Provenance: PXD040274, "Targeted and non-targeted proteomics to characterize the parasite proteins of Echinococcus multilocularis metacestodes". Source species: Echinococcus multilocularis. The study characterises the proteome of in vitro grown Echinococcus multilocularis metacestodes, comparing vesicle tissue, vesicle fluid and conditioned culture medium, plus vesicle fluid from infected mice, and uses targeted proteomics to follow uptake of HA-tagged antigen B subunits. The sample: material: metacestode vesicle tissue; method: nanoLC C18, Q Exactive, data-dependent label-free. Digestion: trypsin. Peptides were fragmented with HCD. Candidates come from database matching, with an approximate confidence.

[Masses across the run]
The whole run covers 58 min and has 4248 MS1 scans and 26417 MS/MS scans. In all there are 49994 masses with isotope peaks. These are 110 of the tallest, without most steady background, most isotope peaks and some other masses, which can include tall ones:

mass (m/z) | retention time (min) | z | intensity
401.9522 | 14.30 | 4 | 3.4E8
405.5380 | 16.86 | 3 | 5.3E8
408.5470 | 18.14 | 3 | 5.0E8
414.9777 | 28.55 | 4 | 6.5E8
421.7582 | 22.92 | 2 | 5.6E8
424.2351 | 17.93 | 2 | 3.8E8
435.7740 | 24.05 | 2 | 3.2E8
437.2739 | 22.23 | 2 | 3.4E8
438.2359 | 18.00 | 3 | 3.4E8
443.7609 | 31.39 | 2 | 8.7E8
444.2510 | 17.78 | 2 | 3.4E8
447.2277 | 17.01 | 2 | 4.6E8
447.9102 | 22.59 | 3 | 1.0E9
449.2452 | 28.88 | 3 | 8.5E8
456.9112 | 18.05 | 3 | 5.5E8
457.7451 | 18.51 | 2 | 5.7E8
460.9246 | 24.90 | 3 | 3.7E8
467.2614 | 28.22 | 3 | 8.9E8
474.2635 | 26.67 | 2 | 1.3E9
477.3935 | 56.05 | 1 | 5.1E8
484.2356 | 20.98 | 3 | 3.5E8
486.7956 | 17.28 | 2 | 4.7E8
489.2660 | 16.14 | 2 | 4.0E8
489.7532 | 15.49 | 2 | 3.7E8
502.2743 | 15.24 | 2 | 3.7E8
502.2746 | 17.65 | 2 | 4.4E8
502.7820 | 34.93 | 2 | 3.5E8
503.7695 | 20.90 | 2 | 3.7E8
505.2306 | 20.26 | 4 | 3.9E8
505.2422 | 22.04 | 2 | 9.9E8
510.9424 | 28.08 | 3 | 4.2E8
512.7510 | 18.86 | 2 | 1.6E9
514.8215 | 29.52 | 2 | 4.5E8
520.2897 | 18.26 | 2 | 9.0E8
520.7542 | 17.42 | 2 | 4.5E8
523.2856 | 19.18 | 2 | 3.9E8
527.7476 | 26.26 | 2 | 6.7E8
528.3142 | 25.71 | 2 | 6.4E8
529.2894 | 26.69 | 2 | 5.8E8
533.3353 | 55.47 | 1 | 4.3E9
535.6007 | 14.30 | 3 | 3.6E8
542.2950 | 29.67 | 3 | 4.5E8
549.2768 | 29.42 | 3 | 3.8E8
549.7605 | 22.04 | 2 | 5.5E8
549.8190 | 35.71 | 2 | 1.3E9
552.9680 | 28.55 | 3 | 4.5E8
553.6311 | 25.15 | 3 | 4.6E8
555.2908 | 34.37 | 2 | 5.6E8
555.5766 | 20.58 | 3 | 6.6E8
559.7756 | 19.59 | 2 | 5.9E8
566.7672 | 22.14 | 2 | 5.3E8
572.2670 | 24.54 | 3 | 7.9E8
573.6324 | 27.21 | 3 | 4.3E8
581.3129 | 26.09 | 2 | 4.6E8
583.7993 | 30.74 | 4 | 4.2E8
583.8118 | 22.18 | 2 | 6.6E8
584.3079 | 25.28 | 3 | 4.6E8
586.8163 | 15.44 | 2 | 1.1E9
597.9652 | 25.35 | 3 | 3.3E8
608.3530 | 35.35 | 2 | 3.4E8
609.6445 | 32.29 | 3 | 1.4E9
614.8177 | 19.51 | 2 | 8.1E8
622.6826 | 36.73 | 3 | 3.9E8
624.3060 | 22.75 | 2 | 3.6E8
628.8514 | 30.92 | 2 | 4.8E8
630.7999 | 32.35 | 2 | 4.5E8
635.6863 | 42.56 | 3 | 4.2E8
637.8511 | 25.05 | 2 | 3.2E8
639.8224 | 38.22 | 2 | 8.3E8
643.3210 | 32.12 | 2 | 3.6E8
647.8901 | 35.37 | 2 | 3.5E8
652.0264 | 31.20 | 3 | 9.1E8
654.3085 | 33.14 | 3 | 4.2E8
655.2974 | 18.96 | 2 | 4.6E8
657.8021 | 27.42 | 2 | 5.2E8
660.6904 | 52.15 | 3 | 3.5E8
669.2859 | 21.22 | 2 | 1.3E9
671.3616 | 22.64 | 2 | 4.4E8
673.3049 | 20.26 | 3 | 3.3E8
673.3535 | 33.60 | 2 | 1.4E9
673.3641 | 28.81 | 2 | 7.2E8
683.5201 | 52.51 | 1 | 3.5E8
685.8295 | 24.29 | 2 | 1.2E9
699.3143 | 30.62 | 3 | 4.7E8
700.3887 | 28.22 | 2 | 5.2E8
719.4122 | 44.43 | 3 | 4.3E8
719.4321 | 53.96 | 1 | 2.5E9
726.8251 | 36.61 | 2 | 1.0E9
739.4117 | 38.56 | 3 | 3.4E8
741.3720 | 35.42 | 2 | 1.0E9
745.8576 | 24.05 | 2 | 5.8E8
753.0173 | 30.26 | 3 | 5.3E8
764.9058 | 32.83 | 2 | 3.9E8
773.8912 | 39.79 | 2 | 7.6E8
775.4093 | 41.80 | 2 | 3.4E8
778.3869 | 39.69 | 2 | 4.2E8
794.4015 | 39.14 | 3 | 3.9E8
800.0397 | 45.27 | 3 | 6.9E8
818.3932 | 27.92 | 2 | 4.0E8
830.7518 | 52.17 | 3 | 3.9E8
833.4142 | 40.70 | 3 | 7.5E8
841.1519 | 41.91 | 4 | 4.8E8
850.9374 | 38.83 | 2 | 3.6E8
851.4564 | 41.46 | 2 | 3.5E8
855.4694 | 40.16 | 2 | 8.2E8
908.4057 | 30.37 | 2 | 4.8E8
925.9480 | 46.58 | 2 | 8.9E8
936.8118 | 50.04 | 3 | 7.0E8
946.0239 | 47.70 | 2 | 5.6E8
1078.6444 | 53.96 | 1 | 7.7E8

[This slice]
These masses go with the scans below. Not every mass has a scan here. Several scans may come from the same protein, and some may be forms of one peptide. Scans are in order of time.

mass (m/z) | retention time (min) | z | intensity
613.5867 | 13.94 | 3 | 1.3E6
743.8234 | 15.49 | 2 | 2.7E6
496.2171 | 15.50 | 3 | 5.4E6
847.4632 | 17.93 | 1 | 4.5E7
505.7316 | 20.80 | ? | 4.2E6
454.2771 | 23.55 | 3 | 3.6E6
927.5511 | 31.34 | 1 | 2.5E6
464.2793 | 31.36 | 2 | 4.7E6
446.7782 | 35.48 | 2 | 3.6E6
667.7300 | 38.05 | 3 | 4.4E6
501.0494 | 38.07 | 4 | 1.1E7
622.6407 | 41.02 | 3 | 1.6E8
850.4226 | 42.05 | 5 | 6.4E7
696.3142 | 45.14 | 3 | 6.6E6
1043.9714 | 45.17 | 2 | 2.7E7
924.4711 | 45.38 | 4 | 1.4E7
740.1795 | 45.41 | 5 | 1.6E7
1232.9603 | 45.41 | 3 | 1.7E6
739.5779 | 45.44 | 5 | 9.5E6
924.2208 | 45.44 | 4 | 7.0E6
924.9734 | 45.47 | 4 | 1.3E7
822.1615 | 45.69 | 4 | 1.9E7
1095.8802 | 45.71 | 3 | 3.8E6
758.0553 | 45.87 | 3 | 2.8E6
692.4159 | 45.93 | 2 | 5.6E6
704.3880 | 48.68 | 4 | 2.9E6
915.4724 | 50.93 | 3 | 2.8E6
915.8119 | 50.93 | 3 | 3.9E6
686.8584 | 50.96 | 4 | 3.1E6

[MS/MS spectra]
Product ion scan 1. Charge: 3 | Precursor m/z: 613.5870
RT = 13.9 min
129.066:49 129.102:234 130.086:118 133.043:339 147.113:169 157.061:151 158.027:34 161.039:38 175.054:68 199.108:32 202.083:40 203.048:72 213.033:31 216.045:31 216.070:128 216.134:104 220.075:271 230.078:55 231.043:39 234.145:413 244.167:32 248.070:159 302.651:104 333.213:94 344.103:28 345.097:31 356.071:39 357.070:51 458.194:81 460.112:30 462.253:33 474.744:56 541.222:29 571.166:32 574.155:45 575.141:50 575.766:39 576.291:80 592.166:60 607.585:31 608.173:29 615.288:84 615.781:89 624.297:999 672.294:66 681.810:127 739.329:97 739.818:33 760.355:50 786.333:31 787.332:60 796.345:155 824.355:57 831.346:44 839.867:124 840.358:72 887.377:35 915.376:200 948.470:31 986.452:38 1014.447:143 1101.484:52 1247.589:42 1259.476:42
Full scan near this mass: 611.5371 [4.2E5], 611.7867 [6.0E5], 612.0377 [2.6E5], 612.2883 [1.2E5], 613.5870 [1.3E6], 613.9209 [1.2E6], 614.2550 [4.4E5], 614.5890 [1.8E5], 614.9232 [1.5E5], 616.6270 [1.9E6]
Assignments: {"y1+": 147.113, "y2+": 234.145, "y3+": 333.213, "y4+": 462.253, "y5+": 576.291, "y8+": 948.470, "y8++": 474.744, "y10++": 575.766, "y11+": 1247.589, "y11++": 624.297, "y12++": 681.810, "y13++": 739.329, "y14++": 796.345, "y15++": 839.867, "b2+": 248.070, "b5+": 592.166, "y1-H2O+": 129.102, "y1-NH3+": 130.086, "y2-H2O+": 216.134, "y11-H2O++": 615.288, "y11-NH3++": 615.781, "y14-H2O++": 787.332, "y15-NH3++": 831.346, "b3-H2O+": 344.103, "b4-NH3+": 460.112, "b5-H2O+": 574.155, "b5-NH3+": 575.141, "a1+": 133.043, "a2+": 220.075, "parent-H2O+++": 607.585, "internal SN": 202.083, "internal ND": 230.078, "internal PSDRTD": 672.294}
Possible peptides:
  C[+57.0215]SNDDPSDRTDNEVSK - almost certain
Source protein: RNA helicase (EmuJ_000793400, A0A068YDF3)

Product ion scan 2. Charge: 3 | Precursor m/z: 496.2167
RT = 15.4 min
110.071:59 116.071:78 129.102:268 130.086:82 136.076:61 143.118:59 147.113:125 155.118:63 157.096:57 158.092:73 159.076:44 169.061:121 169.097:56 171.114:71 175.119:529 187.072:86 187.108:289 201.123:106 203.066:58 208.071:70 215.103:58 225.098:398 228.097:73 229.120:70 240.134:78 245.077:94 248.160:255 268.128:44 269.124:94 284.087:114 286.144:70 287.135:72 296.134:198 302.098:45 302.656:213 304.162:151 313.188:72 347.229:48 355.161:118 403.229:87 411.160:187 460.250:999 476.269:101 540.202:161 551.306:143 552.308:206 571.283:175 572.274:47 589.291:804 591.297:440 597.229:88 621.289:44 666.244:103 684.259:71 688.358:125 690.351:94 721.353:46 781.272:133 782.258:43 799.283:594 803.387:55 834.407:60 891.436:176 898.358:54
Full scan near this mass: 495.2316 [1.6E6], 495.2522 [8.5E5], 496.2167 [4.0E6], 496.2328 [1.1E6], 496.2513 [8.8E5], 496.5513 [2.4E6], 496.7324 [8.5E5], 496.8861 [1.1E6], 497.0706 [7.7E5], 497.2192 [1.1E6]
Assignments: {"y1+": 175.119, "y2+": 304.162, "y3+": 403.229, "y4+": 460.250, "y5+": 589.291, "y6+": 688.358, "y7+": 803.387, "b2+": 225.098, "b3+": 296.134, "b4+": 411.160, "b5+": 540.202, "b6+": 597.229, "b7+": 684.259, "b8+": 799.283, "b9+": 898.358, "y1-NH3+": 158.092, "y2-NH3+": 287.135, "y5-H2O+": 571.283, "y5-H2O++": 286.144, "b7-H2O+": 666.244, "b8-H2O+": 781.272, "internal GV-CO": 129.102, "internal GV": 157.096, "internal AD-CO": 159.076, "internal AD": 187.072, "internal DV-CO": 187.108, "internal VE-CO": 201.123, "internal SD": 203.066, "internal DV": 215.103, "internal VE": 229.120, "internal DE": 245.077, "internal DEG-H2O": 284.087, "internal DEG": 302.098, "imm(H)": 110.071}
Possible peptides:
  SHADEGSDVEGVER - almost certain
Source protein: Prokaryotic membrane lipoprotein lipid (EmuJ_000316400, A0A068XV88)

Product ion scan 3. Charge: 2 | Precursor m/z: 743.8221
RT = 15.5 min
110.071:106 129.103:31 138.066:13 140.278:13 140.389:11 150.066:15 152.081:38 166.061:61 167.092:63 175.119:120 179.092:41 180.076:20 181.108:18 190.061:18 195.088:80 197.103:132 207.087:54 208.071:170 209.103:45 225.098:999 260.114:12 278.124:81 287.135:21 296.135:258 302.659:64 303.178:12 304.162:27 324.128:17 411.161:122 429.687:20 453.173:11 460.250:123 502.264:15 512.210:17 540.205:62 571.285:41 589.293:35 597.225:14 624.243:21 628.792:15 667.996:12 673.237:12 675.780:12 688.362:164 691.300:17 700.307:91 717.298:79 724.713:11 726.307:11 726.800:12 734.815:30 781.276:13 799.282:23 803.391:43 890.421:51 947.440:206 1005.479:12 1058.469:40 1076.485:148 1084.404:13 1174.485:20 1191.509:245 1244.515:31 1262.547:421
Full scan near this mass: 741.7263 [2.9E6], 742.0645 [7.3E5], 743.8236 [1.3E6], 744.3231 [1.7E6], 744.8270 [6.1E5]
The same neutral mass as scan 2, at another charge and at about the same time. Recurring here: scan 2's b6+, b8+, y1+, y2+, y4+, y5+, y6+ and y7+.
Assignments: {"y1+": 175.119, "y2+": 304.162, "y4+": 460.250, "y5+": 589.293, "y6+": 688.362, "y7+": 803.391, "y8+": 890.421, "y9+": 947.440, "y10+": 1076.485, "y11+": 1191.509, "y12+": 1262.547, "y13++": 700.307, "b2+": 225.098, "b3+": 296.135, "b4+": 411.161, "b5+": 540.205, "b6+": 597.225, "b8+": 799.282, "y2-NH3+": 287.135, "y5-H2O+": 571.285, "y10-H2O+": 1058.469, "y11-NH3+": 1174.485, "y13-H2O++": 691.300, "b2-H2O+": 207.087, "b3-H2O+": 278.124, "b8-H2O+": 781.276, "a2+": 197.103, "a5+": 512.210, "parent-H2O++": 734.815, "internal HA-CO": 181.108, "internal HA": 209.103, "internal HAD": 324.128, "internal HADE": 453.173, "imm(H)": 110.071}
Possible peptides:
  SHADEGSDVEGVER - almost certain
Source protein: Prokaryotic membrane lipoprotein lipid (EmuJ_000316400, A0A068XV88)

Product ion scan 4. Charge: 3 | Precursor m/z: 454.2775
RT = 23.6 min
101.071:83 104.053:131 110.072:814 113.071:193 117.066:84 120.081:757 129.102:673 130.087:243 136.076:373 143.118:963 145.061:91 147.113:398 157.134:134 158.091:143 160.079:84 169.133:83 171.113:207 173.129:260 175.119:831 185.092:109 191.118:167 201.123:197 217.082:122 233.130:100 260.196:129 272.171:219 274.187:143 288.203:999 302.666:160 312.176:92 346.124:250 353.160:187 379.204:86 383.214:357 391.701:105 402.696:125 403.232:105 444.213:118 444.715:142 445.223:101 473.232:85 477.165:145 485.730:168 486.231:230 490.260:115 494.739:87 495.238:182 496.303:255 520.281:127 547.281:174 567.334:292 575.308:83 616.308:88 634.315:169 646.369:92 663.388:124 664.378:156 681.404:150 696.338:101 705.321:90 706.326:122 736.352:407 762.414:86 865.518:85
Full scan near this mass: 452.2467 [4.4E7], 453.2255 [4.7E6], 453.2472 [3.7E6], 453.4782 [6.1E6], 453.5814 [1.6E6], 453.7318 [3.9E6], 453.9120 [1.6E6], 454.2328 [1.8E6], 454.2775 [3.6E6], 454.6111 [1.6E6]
Assignments: {"y1+": 175.119, "y2+": 312.176, "y3+": 383.214, "y4+": 496.303, "y5+": 567.334, "b6+": 681.404, "b8+": 865.518, "y1-NH3+": 158.091, "b3-NH3++": 191.118, "b6-H2O+": 663.388, "b6-NH3+": 664.378, "a1+": 101.071, "imm(H)": 110.072}
Possible peptides:
  QIRPVSLAIAHR - almost certain
Source protein: Malic enzyme (A0A068Y2R7)

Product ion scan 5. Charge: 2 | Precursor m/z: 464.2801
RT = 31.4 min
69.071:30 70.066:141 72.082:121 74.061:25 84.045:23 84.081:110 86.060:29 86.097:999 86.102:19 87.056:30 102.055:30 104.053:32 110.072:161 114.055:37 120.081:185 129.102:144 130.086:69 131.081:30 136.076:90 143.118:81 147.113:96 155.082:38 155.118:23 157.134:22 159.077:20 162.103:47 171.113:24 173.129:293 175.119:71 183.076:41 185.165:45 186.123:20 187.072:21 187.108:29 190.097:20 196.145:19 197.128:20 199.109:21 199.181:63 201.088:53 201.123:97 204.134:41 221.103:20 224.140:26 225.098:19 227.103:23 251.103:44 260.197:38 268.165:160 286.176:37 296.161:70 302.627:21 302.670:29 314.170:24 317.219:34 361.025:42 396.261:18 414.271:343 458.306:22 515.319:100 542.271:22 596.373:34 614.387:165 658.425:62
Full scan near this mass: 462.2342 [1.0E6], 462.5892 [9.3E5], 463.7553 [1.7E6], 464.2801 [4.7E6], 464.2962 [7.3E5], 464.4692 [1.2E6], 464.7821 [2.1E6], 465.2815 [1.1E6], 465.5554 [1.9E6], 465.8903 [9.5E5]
Assignments: {"y1+": 147.113, "y2+": 260.197, "y3+": 317.219, "y4+": 414.271, "y5+": 515.319, "y6+": 614.387, "b1+": 114.055, "b2+": 201.088, "b3+": 314.170, "y1-H2O+": 129.102, "y1-NH3+": 130.086, "y4-H2O+": 396.261, "y6-H2O+": 596.373, "b2-H2O+": 183.076, "b3-H2O+": 296.161, "a1+": 86.060, "a3+": 286.176, "internal GL-CO": 143.118, "internal PG": 155.082, "internal GL": 171.113, "internal SI-CO": 173.129, "internal TP": 199.109, "internal SI": 201.123, "internal PGL": 268.165, "imm(P)": 70.066, "imm(V)": 72.082, "imm(T)": 74.061, "imm(K-NH3)": 84.081, "imm(L/I)": 86.097}
Possible peptides:
  [+42.0106]-ASIVTPGLK - almost certain
Source protein: WD40 repeat and fyve domain containing protein (EmuJ_000727500, A0A068Y5A3)

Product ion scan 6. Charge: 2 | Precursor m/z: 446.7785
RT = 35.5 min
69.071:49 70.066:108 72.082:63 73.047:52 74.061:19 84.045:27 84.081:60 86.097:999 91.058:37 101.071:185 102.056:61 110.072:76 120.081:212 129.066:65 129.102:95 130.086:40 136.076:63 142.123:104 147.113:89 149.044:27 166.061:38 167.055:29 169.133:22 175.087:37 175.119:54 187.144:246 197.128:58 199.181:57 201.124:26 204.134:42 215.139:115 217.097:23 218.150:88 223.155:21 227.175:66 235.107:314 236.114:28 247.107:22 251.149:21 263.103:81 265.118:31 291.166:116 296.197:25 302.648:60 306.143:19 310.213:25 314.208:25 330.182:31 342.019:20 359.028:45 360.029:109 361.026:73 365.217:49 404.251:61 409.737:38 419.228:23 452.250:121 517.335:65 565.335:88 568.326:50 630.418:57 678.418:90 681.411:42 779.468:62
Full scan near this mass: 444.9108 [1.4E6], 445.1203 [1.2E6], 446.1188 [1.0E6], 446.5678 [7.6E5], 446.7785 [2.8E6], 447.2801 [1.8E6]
Assignments: {"y1+": 147.113, "y2+": 218.150, "y3+": 365.217, "y4+": 452.250, "y5+": 565.335, "y6+": 678.418, "y7+": 779.468, "b2+": 215.139, "y1-H2O+": 129.102, "y1-NH3+": 130.086, "y2-NH3+": 201.124, "b2-H2O+": 197.128, "b3-H2O+": 310.213, "a2+": 187.144, "internal LL-CO": 199.181, "internal SF-H2O": 217.097, "internal LL": 227.175, "internal SF": 235.107, "internal LLS-H2O": 296.197, "internal SFA": 306.143, "internal LLS": 314.208, "internal LSFA": 419.228, "imm(T)": 74.061, "imm(K-NH3)": 84.081, "imm(L/I)": 86.097, "imm(F)": 120.081}
Possible peptides:
  ITLLSFAK - almost certain
Source protein: WD40 repeat and fyve domain containing protein (EmuJ_000727500, A0A068Y5A3)

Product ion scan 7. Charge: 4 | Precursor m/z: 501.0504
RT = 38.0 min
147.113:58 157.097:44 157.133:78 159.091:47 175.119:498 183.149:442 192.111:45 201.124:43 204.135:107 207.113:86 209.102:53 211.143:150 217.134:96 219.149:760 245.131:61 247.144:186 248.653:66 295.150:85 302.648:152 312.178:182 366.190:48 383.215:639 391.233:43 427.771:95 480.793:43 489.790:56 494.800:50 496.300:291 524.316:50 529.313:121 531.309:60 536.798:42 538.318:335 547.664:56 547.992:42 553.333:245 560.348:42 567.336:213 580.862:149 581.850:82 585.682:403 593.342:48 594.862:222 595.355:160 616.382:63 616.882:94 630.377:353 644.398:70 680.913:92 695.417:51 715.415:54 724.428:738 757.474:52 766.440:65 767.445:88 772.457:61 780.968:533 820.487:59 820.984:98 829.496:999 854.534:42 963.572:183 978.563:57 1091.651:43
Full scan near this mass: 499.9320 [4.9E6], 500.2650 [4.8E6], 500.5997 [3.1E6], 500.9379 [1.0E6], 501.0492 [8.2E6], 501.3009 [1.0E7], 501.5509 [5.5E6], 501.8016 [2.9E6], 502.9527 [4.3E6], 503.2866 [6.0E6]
Relative to scan 4, this peptide measures about 640.36 Da heavier. Shared peaks include that scan's y1+, y2+, y3+, y4+ and y5+.
Assignments: {"y1+": 175.119, "y2+": 312.178, "y3+": 383.215, "y3++": 192.111, "y4+": 496.300, "y4++": 248.653, "y5+": 567.336, "y7+": 767.445, "y9+": 963.572, "y11++": 616.882, "y12++": 680.913, "y13++": 724.428, "y14++": 780.968, "y15++": 829.496, "y15+++": 553.333, "y16+++": 585.682, "b2+": 247.144, "y2-NH3+": 295.150, "y3-NH3+": 366.190, "y14-NH3++": 772.457, "y15-H2O++": 820.487, "y15-NH3++": 820.984, "a2+": 219.149, "internal PL-CO": 183.149, "internal LS": 201.124, "internal AH": 209.102, "internal PL": 211.143, "internal PLSQIR": 695.417}
Possible peptides:
  VFPPLSQIRPVSLAIAHR - almost certain
Source protein: Malic enzyme (A0A068Y2R7)

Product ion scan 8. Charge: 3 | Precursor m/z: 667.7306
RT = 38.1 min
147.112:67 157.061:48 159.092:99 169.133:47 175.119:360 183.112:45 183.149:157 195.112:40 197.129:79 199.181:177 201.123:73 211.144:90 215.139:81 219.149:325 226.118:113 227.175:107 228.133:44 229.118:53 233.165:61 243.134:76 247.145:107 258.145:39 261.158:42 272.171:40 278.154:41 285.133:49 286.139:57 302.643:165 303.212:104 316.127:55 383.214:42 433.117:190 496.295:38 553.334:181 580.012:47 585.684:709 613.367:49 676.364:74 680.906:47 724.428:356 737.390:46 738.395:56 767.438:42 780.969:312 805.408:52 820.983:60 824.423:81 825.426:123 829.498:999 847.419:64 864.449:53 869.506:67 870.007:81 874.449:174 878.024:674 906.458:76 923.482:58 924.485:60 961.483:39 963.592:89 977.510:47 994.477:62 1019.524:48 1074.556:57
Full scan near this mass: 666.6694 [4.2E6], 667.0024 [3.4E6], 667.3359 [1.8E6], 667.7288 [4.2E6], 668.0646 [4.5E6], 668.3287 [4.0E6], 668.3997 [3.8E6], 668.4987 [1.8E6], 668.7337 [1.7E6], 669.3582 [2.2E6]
The same neutral mass as scan 7, in a different charge state and at about the same time. Shared peaks include scan 7's y3+, y4+, y12++, y13++, y14++, y15++, y15+++ and y16+++.
Assignments: {"y1+": 175.119, "y3+": 383.214, "y4+": 496.295, "y12++": 680.906, "y13++": 724.428, "y14++": 780.969, "y15++": 829.498, "y15+++": 553.334, "y16++": 878.024, "y16+++": 585.684, "b2+": 247.145, "y15-NH3++": 820.983, "y16-NH3++": 869.506, "a2+": 219.149, "internal PV-CO": 169.133, "internal LS-H2O": 183.112, "internal PL-CO": 183.149, "internal PP": 195.112, "internal PV": 197.129, "internal LS": 201.123, "internal PL": 211.144, "y16-NH3++ 13C": 870.007}
Possible peptides:
  VFPPLSQIRPVSLAIAHR - almost certain
Source protein: Malic enzyme (A0A068Y2R7)

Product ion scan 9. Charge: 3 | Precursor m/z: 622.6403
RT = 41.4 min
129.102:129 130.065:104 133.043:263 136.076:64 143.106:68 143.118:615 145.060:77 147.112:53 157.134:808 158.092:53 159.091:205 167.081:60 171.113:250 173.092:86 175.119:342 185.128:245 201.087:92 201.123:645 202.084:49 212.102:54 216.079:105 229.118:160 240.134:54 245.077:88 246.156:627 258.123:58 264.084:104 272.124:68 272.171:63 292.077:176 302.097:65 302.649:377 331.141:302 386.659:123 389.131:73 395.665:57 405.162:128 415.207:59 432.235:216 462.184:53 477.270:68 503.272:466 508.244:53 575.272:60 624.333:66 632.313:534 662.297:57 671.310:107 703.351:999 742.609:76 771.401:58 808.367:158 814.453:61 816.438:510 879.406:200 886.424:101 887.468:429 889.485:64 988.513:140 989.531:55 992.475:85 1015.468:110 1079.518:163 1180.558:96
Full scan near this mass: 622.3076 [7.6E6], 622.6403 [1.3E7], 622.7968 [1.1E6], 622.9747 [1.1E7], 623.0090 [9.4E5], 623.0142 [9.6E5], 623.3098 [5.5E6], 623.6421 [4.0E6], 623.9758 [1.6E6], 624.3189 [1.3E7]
Assignments: {"y1+": 175.119, "y2+": 246.156, "y4+": 508.244, "y5+": 671.310, "y6+": 808.367, "y7+": 879.406, "y8+": 992.475, "y9+": 1079.518, "y10+": 1180.558, "b2+": 185.128, "y1-NH3+": 158.092, "a2+": 157.134, "internal GED": 302.097, "imm(Y)": 136.076}
Possible peptides:
  AISGEDLTSLAHYFDAR - almost certain
Source protein: WD40 repeat and fyve domain containing protein (EmuJ_000727500, A0A068Y5A3)
Looks chimeric with: AVC[+57.0215]MLSNTTAIAEAWAR, 3+, precursor 622.31. Ions: b2+ 171.113, b3+ 331.141, y3+ 432.235, y4+ 503.272, y5+ 632.313, b6+ 662.297, y6+ 703.351, y8+ 887.468, y9+ 988.513

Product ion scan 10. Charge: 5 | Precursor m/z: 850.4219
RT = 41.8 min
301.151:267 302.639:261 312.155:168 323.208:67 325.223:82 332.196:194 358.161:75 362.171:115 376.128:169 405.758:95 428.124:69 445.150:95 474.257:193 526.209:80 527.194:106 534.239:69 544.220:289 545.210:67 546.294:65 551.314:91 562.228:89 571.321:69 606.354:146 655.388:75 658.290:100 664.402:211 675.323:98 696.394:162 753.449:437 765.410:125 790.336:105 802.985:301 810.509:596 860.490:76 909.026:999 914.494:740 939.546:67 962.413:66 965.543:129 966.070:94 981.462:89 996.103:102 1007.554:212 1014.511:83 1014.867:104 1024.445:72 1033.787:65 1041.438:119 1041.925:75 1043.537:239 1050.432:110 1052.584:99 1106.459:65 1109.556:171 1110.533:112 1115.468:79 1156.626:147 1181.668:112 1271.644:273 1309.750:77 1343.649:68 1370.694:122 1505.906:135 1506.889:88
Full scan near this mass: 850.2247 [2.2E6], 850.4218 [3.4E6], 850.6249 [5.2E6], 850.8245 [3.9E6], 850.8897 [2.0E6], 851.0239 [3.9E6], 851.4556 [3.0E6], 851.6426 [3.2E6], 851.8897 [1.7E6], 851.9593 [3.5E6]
Assignments: none
Possible peptides: no reliable match
Several fragments fit a peptide of similar m/z: C[+57.0215]NTSVLDEADTPQDHEFWTALPDVPVKELEPPKEVIK, 5+, precursor 850.22. Ions: b3+ 376.128, b5+ 562.228, b7+ 790.336, y7+ 810.509, y8+ 939.546

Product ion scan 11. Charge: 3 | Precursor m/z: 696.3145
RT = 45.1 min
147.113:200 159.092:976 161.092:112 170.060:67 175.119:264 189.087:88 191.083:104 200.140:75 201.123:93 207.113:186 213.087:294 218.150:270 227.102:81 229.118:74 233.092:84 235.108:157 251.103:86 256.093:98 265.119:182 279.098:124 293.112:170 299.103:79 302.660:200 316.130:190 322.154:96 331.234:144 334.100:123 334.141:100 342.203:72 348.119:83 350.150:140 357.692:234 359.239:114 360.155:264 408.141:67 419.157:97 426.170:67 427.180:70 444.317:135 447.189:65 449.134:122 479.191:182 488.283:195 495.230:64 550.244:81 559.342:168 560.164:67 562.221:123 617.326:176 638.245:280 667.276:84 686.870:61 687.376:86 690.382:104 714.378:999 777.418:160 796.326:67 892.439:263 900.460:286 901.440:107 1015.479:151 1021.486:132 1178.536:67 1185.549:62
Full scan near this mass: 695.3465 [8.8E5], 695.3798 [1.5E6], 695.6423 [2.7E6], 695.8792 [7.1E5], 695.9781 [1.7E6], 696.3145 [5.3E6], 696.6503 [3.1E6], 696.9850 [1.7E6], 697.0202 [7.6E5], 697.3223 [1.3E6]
Assignments: {"y1+": 175.119, "y3+": 359.239, "y4+": 488.283, "y5+": 617.326, "y6+": 714.378, "y6++": 357.692, "y7+": 900.460, "y8+": 1015.479, "y9+": 1178.536, "b2+": 279.098, "b5+": 550.244, "b3-H2O+": 348.119, "b4-H2O+": 419.157, "a2+": 251.103, "internal PDF": 360.155, "internal PEEA": 427.180, "internal PDFYD": 638.245, "imm(W)": 159.092}
Possible peptides:
  YDSALPDFYDWPEEAIR - highly likely
Source protein: Malic enzyme (A0A068Y2R7)
Looks chimeric with: STYWEYAYEDSMDLIAK, 3+, precursor 695.64. Ions: y1+ 147.113, b2+ 189.087, y2+ 218.150, y3+ 331.234, y4+ 444.317, y5+ 559.342, b5+ 667.276, y6+ 690.382, y7+ 777.418, y8+ 892.439, y9+ 1021.486

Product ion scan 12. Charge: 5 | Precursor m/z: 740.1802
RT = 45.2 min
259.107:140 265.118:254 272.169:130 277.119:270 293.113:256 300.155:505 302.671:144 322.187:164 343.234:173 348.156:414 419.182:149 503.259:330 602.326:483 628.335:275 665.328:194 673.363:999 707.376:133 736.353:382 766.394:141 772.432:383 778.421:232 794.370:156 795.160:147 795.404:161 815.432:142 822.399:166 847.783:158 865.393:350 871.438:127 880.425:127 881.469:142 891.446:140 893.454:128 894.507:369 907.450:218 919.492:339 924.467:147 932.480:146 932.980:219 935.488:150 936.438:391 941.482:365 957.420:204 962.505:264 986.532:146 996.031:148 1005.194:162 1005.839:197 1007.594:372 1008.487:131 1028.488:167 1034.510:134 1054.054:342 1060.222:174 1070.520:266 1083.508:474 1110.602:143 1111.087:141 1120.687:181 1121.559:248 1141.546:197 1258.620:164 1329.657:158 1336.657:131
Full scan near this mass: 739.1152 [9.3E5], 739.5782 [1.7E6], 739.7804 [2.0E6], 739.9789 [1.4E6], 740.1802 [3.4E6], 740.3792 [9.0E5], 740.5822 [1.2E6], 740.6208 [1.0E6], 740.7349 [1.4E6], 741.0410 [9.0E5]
Assignments: {"y3+": 343.234, "y7+": 880.425, "y8+": 1008.487, "y9+": 1121.559, "y10+": 1258.620, "y11+": 1329.657, "y11++": 665.328, "y16++": 941.482, "y18++": 1054.054, "y19++": 1110.602, "y20+++": 778.421, "y22+++": 847.783, "y26+++": 1005.194, "b3+": 300.155, "y16-H2O++": 932.480, "y16-NH3++": 932.980, "internal AHL": 322.187, "internal AEF": 348.156}
Possible peptides:
  VAEFAYEEDVAHLIPKPENLVAHIQDQMYVPK picked at isotope +3 - highly likely
Source protein: Malic enzyme (A0A068Y2R7)

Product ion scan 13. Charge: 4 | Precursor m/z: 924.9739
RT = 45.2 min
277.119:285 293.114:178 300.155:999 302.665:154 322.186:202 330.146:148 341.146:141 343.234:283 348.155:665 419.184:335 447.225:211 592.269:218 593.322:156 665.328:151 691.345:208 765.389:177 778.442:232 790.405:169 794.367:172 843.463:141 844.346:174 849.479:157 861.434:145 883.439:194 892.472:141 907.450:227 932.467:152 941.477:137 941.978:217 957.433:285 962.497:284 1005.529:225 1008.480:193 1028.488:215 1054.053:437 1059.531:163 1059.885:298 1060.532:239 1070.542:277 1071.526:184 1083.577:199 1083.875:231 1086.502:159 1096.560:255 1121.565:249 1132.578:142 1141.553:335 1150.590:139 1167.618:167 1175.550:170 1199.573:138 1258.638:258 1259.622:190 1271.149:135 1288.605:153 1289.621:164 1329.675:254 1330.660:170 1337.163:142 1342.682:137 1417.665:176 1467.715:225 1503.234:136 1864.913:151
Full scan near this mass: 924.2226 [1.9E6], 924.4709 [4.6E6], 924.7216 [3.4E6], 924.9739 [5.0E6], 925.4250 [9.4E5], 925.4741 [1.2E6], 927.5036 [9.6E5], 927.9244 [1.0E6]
Assignments: {"y3+": 343.234, "y6+": 765.389, "y8+": 1008.480, "y9+": 1121.565, "y10+": 1258.638, "y11+": 1329.675, "y11++": 665.328, "y16++": 941.477, "y17++": 1005.529, "y18++": 1054.053, "y20+++": 778.442, "y27+++": 1059.531, "b3+": 300.155, "b4+": 447.225, "y16-NH3+": 1864.913, "y16-H2O++": 932.467, "internal AHL": 322.186, "internal AEF-H2O": 330.146, "internal PEN": 341.146, "internal AEF": 348.155, "y16++ 13C": 941.978}
Possible peptides:
  VAEFAYEEDVAHLIPKPENLVAHIQDQMYVPK picked at isotope +3 - highly likely
Source protein: Malic enzyme (A0A068Y2R7)

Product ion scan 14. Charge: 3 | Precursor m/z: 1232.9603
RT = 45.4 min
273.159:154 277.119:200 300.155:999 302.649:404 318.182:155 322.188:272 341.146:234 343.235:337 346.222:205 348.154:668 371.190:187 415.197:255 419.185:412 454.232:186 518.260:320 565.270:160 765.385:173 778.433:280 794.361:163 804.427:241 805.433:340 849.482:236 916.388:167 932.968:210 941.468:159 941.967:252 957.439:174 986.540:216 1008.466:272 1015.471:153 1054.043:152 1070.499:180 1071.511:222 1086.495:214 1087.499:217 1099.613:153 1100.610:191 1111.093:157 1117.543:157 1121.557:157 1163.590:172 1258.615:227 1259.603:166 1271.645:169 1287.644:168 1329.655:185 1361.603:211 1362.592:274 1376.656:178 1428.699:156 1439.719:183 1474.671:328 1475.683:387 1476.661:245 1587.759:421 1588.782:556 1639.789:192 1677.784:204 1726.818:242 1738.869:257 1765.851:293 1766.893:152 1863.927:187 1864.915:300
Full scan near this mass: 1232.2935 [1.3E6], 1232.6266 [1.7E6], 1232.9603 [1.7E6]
Assignments: {"y3+": 343.235, "y6+": 765.385, "y8+": 1008.466, "y9+": 1121.557, "y10+": 1258.615, "y11+": 1329.655, "y12+": 1428.699, "y16++": 941.468, "y18++": 1054.043, "y27++": 1588.782, "b3+": 300.155, "b5+": 518.260, "b12+": 1361.603, "b13+": 1474.671, "b14+": 1587.759, "y15-H2O+": 1766.893, "y16-H2O+": 1863.927, "y16-NH3+": 1864.915, "y16-NH3++": 932.968, "b31-NH3++": 1765.851, "internal PEN": 341.146, "internal AEF": 348.154, "y16++ 13C": 941.967, "b13+ 13C": 1475.683}
Possible peptides:
  VAEFAYEEDVAHLIPKPENLVAHIQDQMYVPK picked at isotope +3 - highly likely
Source protein: Malic enzyme (A0A068Y2R7)

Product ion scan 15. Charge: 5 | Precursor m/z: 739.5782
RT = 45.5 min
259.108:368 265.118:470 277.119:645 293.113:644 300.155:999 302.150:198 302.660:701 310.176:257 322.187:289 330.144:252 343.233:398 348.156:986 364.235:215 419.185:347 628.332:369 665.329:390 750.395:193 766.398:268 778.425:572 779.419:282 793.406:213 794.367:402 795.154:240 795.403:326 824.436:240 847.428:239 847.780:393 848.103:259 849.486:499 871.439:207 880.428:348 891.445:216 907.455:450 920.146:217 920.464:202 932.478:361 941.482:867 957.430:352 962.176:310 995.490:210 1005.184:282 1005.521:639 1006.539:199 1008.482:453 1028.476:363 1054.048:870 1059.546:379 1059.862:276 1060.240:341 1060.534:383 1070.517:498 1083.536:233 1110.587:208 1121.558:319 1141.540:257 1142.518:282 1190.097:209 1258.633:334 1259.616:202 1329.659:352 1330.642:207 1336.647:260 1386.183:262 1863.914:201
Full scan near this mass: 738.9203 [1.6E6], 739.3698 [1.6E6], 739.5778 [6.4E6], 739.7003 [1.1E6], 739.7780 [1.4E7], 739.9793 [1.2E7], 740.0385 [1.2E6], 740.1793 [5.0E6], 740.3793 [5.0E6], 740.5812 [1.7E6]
Assignments: {"y3+": 343.233, "y7+": 880.428, "y8+": 1008.482, "y9+": 1121.558, "y10+": 1258.633, "y11+": 1329.659, "y11++": 665.329, "y16++": 941.482, "y17++": 1005.521, "y18++": 1054.048, "y19++": 1110.587, "y20+++": 778.425, "y22+++": 847.780, "y25+++": 962.176, "y26+++": 1005.184, "y27+++": 1059.546, "b3+": 300.155, "y16-H2O+": 1863.914, "y16-H2O++": 932.478, "internal AHL": 322.187, "internal AEF-H2O": 330.144, "internal AEF": 348.156, "internal HLI": 364.235}
Possible peptides:
  VAEFAYEEDVAHLIPKPENLVAHIQDQMYVPK - almost certain
Source protein: Malic enzyme (A0A068Y2R7)

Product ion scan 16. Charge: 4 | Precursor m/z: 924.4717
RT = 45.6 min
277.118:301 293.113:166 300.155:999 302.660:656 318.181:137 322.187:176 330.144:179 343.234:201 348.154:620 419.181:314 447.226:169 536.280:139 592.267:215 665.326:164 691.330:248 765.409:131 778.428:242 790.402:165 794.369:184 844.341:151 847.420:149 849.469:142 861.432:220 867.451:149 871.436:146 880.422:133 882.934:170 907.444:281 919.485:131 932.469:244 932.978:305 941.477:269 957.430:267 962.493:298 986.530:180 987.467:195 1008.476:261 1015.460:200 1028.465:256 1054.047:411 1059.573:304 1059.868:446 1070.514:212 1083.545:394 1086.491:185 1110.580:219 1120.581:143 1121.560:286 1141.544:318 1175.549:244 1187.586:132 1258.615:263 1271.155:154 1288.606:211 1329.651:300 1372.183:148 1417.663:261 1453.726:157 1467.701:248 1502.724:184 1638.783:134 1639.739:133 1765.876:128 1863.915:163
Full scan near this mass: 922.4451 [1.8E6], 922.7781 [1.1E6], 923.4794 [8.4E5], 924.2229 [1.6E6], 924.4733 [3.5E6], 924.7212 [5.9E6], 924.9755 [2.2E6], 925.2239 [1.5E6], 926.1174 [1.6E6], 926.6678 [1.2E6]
Assignments: {"y3+": 343.234, "y6+": 765.409, "y7+": 880.422, "y8+": 1008.476, "y9+": 1121.560, "y10+": 1258.615, "y11+": 1329.651, "y11++": 665.326, "y16++": 941.477, "y18++": 1054.047, "y19++": 1110.580, "y20+++": 778.428, "b3+": 300.155, "b4+": 447.226, "y16-H2O+": 1863.915, "y16-H2O++": 932.469, "y16-NH3++": 932.978, "b31-NH3++": 1765.876, "internal AHL": 322.187, "internal AEF-H2O": 330.144, "internal AEF": 348.154}
Possible peptides:
  VAEFAYEEDVAHLIPKPENLVAHIQDQMYVPK picked at isotope +1 - highly likely
Source protein: Malic enzyme (A0A068Y2R7)

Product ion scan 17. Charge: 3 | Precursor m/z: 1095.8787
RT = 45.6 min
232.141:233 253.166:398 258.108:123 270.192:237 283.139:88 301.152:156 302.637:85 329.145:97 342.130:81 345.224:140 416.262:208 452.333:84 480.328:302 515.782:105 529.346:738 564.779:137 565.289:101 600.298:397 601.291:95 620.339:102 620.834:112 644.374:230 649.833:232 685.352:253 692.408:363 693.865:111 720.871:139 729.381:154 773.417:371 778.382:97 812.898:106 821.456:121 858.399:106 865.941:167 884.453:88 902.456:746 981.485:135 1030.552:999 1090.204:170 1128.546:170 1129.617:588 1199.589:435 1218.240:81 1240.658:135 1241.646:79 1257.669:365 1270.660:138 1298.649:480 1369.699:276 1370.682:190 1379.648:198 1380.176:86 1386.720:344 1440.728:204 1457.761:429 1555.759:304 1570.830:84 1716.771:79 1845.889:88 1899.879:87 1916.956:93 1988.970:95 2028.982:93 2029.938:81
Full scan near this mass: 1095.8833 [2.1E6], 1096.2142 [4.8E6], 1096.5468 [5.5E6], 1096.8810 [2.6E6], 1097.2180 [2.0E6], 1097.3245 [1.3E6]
Assignments: {"y2+": 232.141, "y3+": 345.224, "y4+": 416.262, "y5+": 529.346, "y6+": 644.374, "y7+": 773.417, "y8+": 902.456, "y9+": 1030.552, "y9++": 515.782, "y10+": 1129.617, "y11+": 1257.669, "y12+": 1386.720, "y12++": 693.865, "y13+": 1457.761, "y13++": 729.381, "y14+": 1570.830, "y15++": 865.941, "y16+": 1845.889, "y17+": 1916.956, "b2+": 270.192, "b4+": 480.328, "b6+": 692.408, "b7+": 821.456, "b8+": 981.485, "b9+": 1128.546, "b9++": 564.779, "b10+": 1199.589, "b10++": 600.298, "b11+": 1298.649, "b11++": 649.833, "b12+": 1369.699, "b12++": 685.352, "b13+": 1440.728, "b13++": 720.871, "b14+": 1555.759, "b14++": 778.382, "b15++": 858.399, "y8-H2O+": 884.453, "y11-NH3+": 1240.658, "y11-H2O++": 620.339, "y11-NH3++": 620.834, "b2-NH3+": 253.166, "a4+": 452.333, "a11+": 1270.660, "parent-NH3+++": 1090.204, "internal EQ": 258.108, "internal AEQ": 329.145, "internal PDE": 342.130}
Possible peptides:
  LRPIPDEC[+57.0215]FAVAADC[+57.0215]LAEQVKEEDLALGR - almost certain
Source protein: Malic enzyme (A0A068Y2R7)

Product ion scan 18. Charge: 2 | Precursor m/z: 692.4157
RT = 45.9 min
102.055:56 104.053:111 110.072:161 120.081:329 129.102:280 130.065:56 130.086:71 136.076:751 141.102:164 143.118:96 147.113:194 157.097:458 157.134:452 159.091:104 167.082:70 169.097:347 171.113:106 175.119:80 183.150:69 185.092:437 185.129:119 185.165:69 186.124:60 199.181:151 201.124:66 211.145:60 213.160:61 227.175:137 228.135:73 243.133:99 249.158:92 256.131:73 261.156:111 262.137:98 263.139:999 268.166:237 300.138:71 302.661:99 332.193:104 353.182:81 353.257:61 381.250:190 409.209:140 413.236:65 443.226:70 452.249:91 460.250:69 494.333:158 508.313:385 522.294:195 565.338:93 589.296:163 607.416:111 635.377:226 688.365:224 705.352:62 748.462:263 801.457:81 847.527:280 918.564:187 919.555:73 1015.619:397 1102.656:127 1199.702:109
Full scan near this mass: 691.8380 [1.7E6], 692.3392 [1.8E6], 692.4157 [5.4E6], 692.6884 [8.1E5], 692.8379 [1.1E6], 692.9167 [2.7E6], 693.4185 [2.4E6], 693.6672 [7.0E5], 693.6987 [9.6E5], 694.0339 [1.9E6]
Assignments: {"y1+": 147.113, "y2+": 262.137, "y3+": 409.209, "y4+": 522.294, "y5+": 635.377, "y6+": 748.462, "y7+": 847.527, "y8+": 918.564, "y9+": 1015.619, "y9++": 508.313, "y10+": 1102.656, "y11+": 1199.702, "b2+": 185.129, "y1-H2O+": 129.102, "y1-NH3+": 130.086, "a2+": 157.134, "internal SPA": 256.131, "internal PAV": 268.166, "internal PSPA": 353.182, "internal PAVI": 381.250, "internal PSPAV": 452.249, "internal PAVII": 494.333, "internal PSPAVI": 565.338, "internal PAVIIL": 607.416, "imm(F)": 120.081}
Possible peptides:
  ALPSPAVIILFDK - almost certain
Source protein: WD40 repeat and fyve domain containing protein (EmuJ_000727500, A0A068Y5A3)

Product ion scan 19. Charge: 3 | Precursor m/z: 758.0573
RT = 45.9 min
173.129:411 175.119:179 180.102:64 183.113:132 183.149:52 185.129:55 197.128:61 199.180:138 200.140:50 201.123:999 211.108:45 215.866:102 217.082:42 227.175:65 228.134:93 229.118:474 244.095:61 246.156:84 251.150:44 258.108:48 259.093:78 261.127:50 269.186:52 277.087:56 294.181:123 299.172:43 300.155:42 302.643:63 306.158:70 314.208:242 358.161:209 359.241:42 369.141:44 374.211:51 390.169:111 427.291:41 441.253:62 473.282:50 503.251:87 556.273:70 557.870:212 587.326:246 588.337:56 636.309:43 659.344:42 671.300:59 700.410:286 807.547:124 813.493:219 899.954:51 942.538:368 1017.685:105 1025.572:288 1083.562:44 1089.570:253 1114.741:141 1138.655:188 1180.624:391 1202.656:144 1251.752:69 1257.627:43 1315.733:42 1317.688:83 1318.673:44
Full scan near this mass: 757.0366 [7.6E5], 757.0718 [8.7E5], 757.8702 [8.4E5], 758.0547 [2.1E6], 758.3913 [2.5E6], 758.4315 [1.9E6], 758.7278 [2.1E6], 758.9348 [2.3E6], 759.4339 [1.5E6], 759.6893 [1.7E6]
Assignments: {"y2+": 294.181, "y3+": 441.253, "y4+": 556.273, "y5+": 671.300, "y9+": 1083.562, "y10+": 1180.624, "y11+": 1317.688, "y11++": 659.344, "b2+": 229.118, "b3+": 358.161, "y16-NH3++": 899.954, "b2-H2O+": 211.108, "a2+": 201.123, "internal DAA": 258.108}
Possible peptides:
  VEEVQDAALHPSVLLDDFFK - highly likely
Source protein: Endoplasmic reticulum lectin 1 (EmuJ_000851000, A0A068Y7Z9)
Looks chimeric with: TVIIM[+15.9949]ELINNIAR, 2+, precursor 758.43. Ions: y1+ 175.119, y2+ 246.156, b3+ 314.208, y3+ 359.241, b4+ 427.291, y4+ 473.282, y5+ 587.326, y6+ 700.410, y7+ 813.493, y8+ 942.538, y9+ 1089.570, y10+ 1202.656, y11+ 1315.733

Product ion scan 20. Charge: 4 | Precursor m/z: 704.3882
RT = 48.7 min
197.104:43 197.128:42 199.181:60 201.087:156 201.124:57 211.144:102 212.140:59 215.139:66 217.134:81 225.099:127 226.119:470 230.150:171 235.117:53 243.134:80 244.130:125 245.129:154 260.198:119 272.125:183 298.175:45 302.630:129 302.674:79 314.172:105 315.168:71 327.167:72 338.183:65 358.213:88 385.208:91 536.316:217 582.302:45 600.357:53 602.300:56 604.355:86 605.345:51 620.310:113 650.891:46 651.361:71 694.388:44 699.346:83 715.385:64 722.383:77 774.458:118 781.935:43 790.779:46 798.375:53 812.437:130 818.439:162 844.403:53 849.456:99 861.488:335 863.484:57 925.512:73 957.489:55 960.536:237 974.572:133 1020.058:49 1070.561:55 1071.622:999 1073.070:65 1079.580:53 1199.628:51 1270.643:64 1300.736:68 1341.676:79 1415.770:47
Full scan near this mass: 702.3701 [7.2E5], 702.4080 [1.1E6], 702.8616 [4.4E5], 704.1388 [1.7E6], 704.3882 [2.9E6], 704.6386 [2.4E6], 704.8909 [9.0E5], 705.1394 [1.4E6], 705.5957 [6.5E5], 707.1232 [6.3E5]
Assignments: {"y2+": 260.198, "y5+": 604.355, "y5++": 302.674, "y7+": 774.458, "y8+": 861.488, "y9+": 974.572, "y10+": 1071.622, "y10++": 536.316, "y11++": 600.357, "y12++": 650.891, "y13+": 1415.770, "y14++": 781.935, "y17++": 960.536, "y19+++": 715.385, "y21+++": 790.779, "b3+": 244.130, "b4+": 315.168, "y18-H2O++": 1020.058, "b3-H2O+": 226.119, "internal SH-CO": 197.104, "internal AE": 201.087, "internal LS": 201.124, "internal PL": 211.144, "internal TK-H2O": 212.140, "internal EL-CO": 215.139, "internal PF-CO": 217.134, "internal SH": 225.099, "internal TK": 230.150, "internal HP": 235.117, "internal EL": 243.134, "internal PF": 245.129, "internal AAE": 272.125, "internal PLS": 298.175, "internal AEL": 314.172, "internal LSH": 338.183, "internal PFL": 358.213, "internal AAEL": 385.208, "internal PFLFD": 620.310}
Possible peptides:
  ATAAELLSHPFLFDTKPLSGLC[+57.0215]ALIK picked at isotope +1 - almost certain
Source protein: non-specific serine/threonine protein kinase (EmuJ_001181300, A0A068XU77)

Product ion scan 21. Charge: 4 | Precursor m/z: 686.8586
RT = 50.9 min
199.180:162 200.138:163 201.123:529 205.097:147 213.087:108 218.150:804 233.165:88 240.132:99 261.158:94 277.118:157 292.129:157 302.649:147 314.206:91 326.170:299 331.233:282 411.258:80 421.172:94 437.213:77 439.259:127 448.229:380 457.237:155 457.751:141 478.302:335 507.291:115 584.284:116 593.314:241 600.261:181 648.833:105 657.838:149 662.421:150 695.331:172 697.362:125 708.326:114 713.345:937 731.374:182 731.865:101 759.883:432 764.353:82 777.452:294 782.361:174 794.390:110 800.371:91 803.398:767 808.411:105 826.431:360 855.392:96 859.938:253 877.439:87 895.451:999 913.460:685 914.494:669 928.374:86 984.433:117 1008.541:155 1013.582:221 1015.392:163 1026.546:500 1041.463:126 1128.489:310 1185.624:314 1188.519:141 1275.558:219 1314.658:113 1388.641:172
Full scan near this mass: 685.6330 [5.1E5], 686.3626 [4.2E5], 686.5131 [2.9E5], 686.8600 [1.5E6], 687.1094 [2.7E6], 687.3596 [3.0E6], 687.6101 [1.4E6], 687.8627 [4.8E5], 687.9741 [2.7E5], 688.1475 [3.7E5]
Assignments: {"y2+": 218.150, "y3+": 331.233, "y4+": 478.302, "y6+": 662.421, "y7+": 777.452, "y8++": 457.751, "y9+": 1013.582, "y9++": 507.291, "y11+": 1185.624, "y11++": 593.314, "y12+": 1314.658, "y12++": 657.838, "y13++": 731.374, "y14++": 759.883, "y15++": 803.398, "y16++": 859.938, "b6+": 600.261, "b7+": 713.345, "b8+": 826.431, "b9+": 913.460, "b9++": 457.237, "b10+": 1026.546, "y2-H2O+": 200.138, "y2-NH3+": 201.123, "y3-NH3+": 314.206, "y12-H2O++": 648.833, "y15-H2O++": 794.390, "b7-H2O+": 695.331, "b8-H2O+": 808.411, "b9-H2O+": 895.451, "b9-H2O++": 448.229, "b10-H2O+": 1008.541, "internal GF": 205.097, "internal PD": 213.087, "internal IF-CO": 233.165, "internal IF": 261.158, "internal FE": 277.118, "internal SGF": 292.129, "internal PDL": 326.170, "internal SGFE": 421.172, "internal HDAI": 437.213}
Possible peptides:
  DGSKPDLISIISGFEGDVHDAIFIAK - almost certain
Source protein: WD40 repeat and fyve domain containing protein (EmuJ_000727500, A0A068Y5A3)

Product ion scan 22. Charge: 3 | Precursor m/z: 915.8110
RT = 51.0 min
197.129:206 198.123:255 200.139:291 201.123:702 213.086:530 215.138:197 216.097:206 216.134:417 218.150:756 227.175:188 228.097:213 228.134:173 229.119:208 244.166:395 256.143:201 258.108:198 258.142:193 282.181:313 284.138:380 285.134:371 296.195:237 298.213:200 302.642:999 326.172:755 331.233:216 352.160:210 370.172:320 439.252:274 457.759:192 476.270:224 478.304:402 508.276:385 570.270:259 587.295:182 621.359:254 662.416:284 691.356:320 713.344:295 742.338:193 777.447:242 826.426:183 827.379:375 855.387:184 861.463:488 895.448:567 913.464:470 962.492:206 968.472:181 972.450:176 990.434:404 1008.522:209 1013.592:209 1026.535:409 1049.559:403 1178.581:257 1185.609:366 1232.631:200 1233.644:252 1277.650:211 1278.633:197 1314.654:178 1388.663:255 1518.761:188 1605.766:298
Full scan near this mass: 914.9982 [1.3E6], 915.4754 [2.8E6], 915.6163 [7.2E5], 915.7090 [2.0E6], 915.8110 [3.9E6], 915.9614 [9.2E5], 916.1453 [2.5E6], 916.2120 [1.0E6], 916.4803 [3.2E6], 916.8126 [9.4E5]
Assignments: {"y2+": 218.150, "y3+": 331.233, "y4+": 478.304, "y5++": 296.195, "y6+": 662.416, "y7+": 777.447, "y8++": 457.759, "y9+": 1013.592, "y11+": 1185.609, "y12+": 1314.654, "y14+": 1518.761, "y15+": 1605.766, "b7+": 713.344, "b8+": 826.426, "b9+": 913.464, "b10+": 1026.535, "y2-H2O+": 200.139, "y2-NH3+": 201.123, "b4-H2O+": 370.172, "b9-H2O+": 895.448, "b10-H2O+": 1008.522, "internal ISG": 258.142, "internal PDL": 326.172, "internal DVH": 352.160, "internal PDLI": 439.252}
Possible peptides:
  DGSKPDLISIISGFEGDVHDAIFIAK picked at isotope +1 - almost certain
Source protein: WD40 repeat and fyve domain containing protein (EmuJ_000727500, A0A068Y5A3)

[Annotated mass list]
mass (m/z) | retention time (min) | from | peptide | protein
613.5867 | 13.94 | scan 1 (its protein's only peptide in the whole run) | C[+57.0215]SNDDPSDRTDNEVSK | RNA helicase (A0A068YDF3) (rests on one peptide)
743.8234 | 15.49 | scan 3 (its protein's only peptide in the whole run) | SHADEGSDVEGVER | Prokaryotic membrane lipoprotein lipid (A0A068XV88) (rests on one peptide)
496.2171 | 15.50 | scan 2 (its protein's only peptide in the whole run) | SHADEGSDVEGVER | Prokaryotic membrane lipoprotein lipid (A0A068XV88) (rests on one peptide)
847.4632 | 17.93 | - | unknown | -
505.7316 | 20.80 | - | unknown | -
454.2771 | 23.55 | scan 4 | QIRPVSLAIAHR | Malic enzyme (A0A068Y2R7)
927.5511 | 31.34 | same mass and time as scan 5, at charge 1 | [+42.0106]-ASIVTPGLK | WD40 repeat and fyve domain containing protein (A0A068Y5A3)
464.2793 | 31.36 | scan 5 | [+42.0106]-ASIVTPGLK | WD40 repeat and fyve domain containing protein (A0A068Y5A3)
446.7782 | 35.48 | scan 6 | ITLLSFAK | WD40 repeat and fyve domain containing protein (A0A068Y5A3)
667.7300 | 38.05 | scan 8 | VFPPLSQIRPVSLAIAHR | Malic enzyme (A0A068Y2R7)
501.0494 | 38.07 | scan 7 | VFPPLSQIRPVSLAIAHR | Malic enzyme (A0A068Y2R7)
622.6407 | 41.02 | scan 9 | AISGEDLTSLAHYFDAR | WD40 repeat and fyve domain containing protein (A0A068Y5A3)
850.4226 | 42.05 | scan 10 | unknown | -
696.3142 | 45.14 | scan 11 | YDSALPDFYDWPEEAIR | Malic enzyme (A0A068Y2R7)
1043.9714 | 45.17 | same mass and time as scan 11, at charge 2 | YDSALPDFYDWPEEAIR | Malic enzyme (A0A068Y2R7)
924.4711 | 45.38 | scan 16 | VAEFAYEEDVAHLIPKPENLVAHIQDQMYVPK picked at isotope +1 | Malic enzyme (A0A068Y2R7)
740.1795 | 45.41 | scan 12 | VAEFAYEEDVAHLIPKPENLVAHIQDQMYVPK picked at isotope +3 | Malic enzyme (A0A068Y2R7)
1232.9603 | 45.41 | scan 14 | VAEFAYEEDVAHLIPKPENLVAHIQDQMYVPK picked at isotope +3 | Malic enzyme (A0A068Y2R7)
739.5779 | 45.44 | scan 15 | VAEFAYEEDVAHLIPKPENLVAHIQDQMYVPK | Malic enzyme (A0A068Y2R7)
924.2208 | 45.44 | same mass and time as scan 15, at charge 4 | VAEFAYEEDVAHLIPKPENLVAHIQDQMYVPK | Malic enzyme (A0A068Y2R7)
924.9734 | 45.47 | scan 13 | VAEFAYEEDVAHLIPKPENLVAHIQDQMYVPK picked at isotope +3 | Malic enzyme (A0A068Y2R7)
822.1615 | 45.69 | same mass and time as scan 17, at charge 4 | LRPIPDEC[+57.0215]FAVAADC[+57.0215]LAEQVKEEDLALGR | Malic enzyme (A0A068Y2R7)
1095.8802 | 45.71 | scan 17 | LRPIPDEC[+57.0215]FAVAADC[+57.0215]LAEQVKEEDLALGR | Malic enzyme (A0A068Y2R7)
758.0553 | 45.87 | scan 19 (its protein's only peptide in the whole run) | VEEVQDAALHPSVLLDDFFK | Endoplasmic reticulum lectin 1 (A0A068Y7Z9) (rests on one peptide)
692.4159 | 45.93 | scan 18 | ALPSPAVIILFDK | WD40 repeat and fyve domain containing protein (A0A068Y5A3)
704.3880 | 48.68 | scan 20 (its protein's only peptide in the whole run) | ATAAELLSHPFLFDTKPLSGLC[+57.0215]ALIK picked at isotope +1 | non-specific serine/threonine protein kinase (A0A068XU77) (rests on one peptide)
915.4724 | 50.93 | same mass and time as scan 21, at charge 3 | DGSKPDLISIISGFEGDVHDAIFIAK | WD40 repeat and fyve domain containing protein (A0A068Y5A3)
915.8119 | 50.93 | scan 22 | DGSKPDLISIISGFEGDVHDAIFIAK picked at isotope +1 | WD40 repeat and fyve domain containing protein (A0A068Y5A3)
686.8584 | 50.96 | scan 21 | DGSKPDLISIISGFEGDVHDAIFIAK | WD40 repeat and fyve domain containing protein (A0A068Y5A3)

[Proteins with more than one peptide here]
- Scans 4, 7, 8, 11, 12, 13, 14, 15, 16 and 17: 5 peptides of Malic enzyme (A0A068Y2R7). These scans cover residues 484-579 of its 583 residues.
- Scans 5, 6, 9, 18, 21 and 22: 5 peptides of WD40 repeat and fyve domain containing protein (EmuJ_000727500, A0A068Y5A3). These scans cover residues 2-36, 67-79, 180-187 and 387-403 of its 436 residues.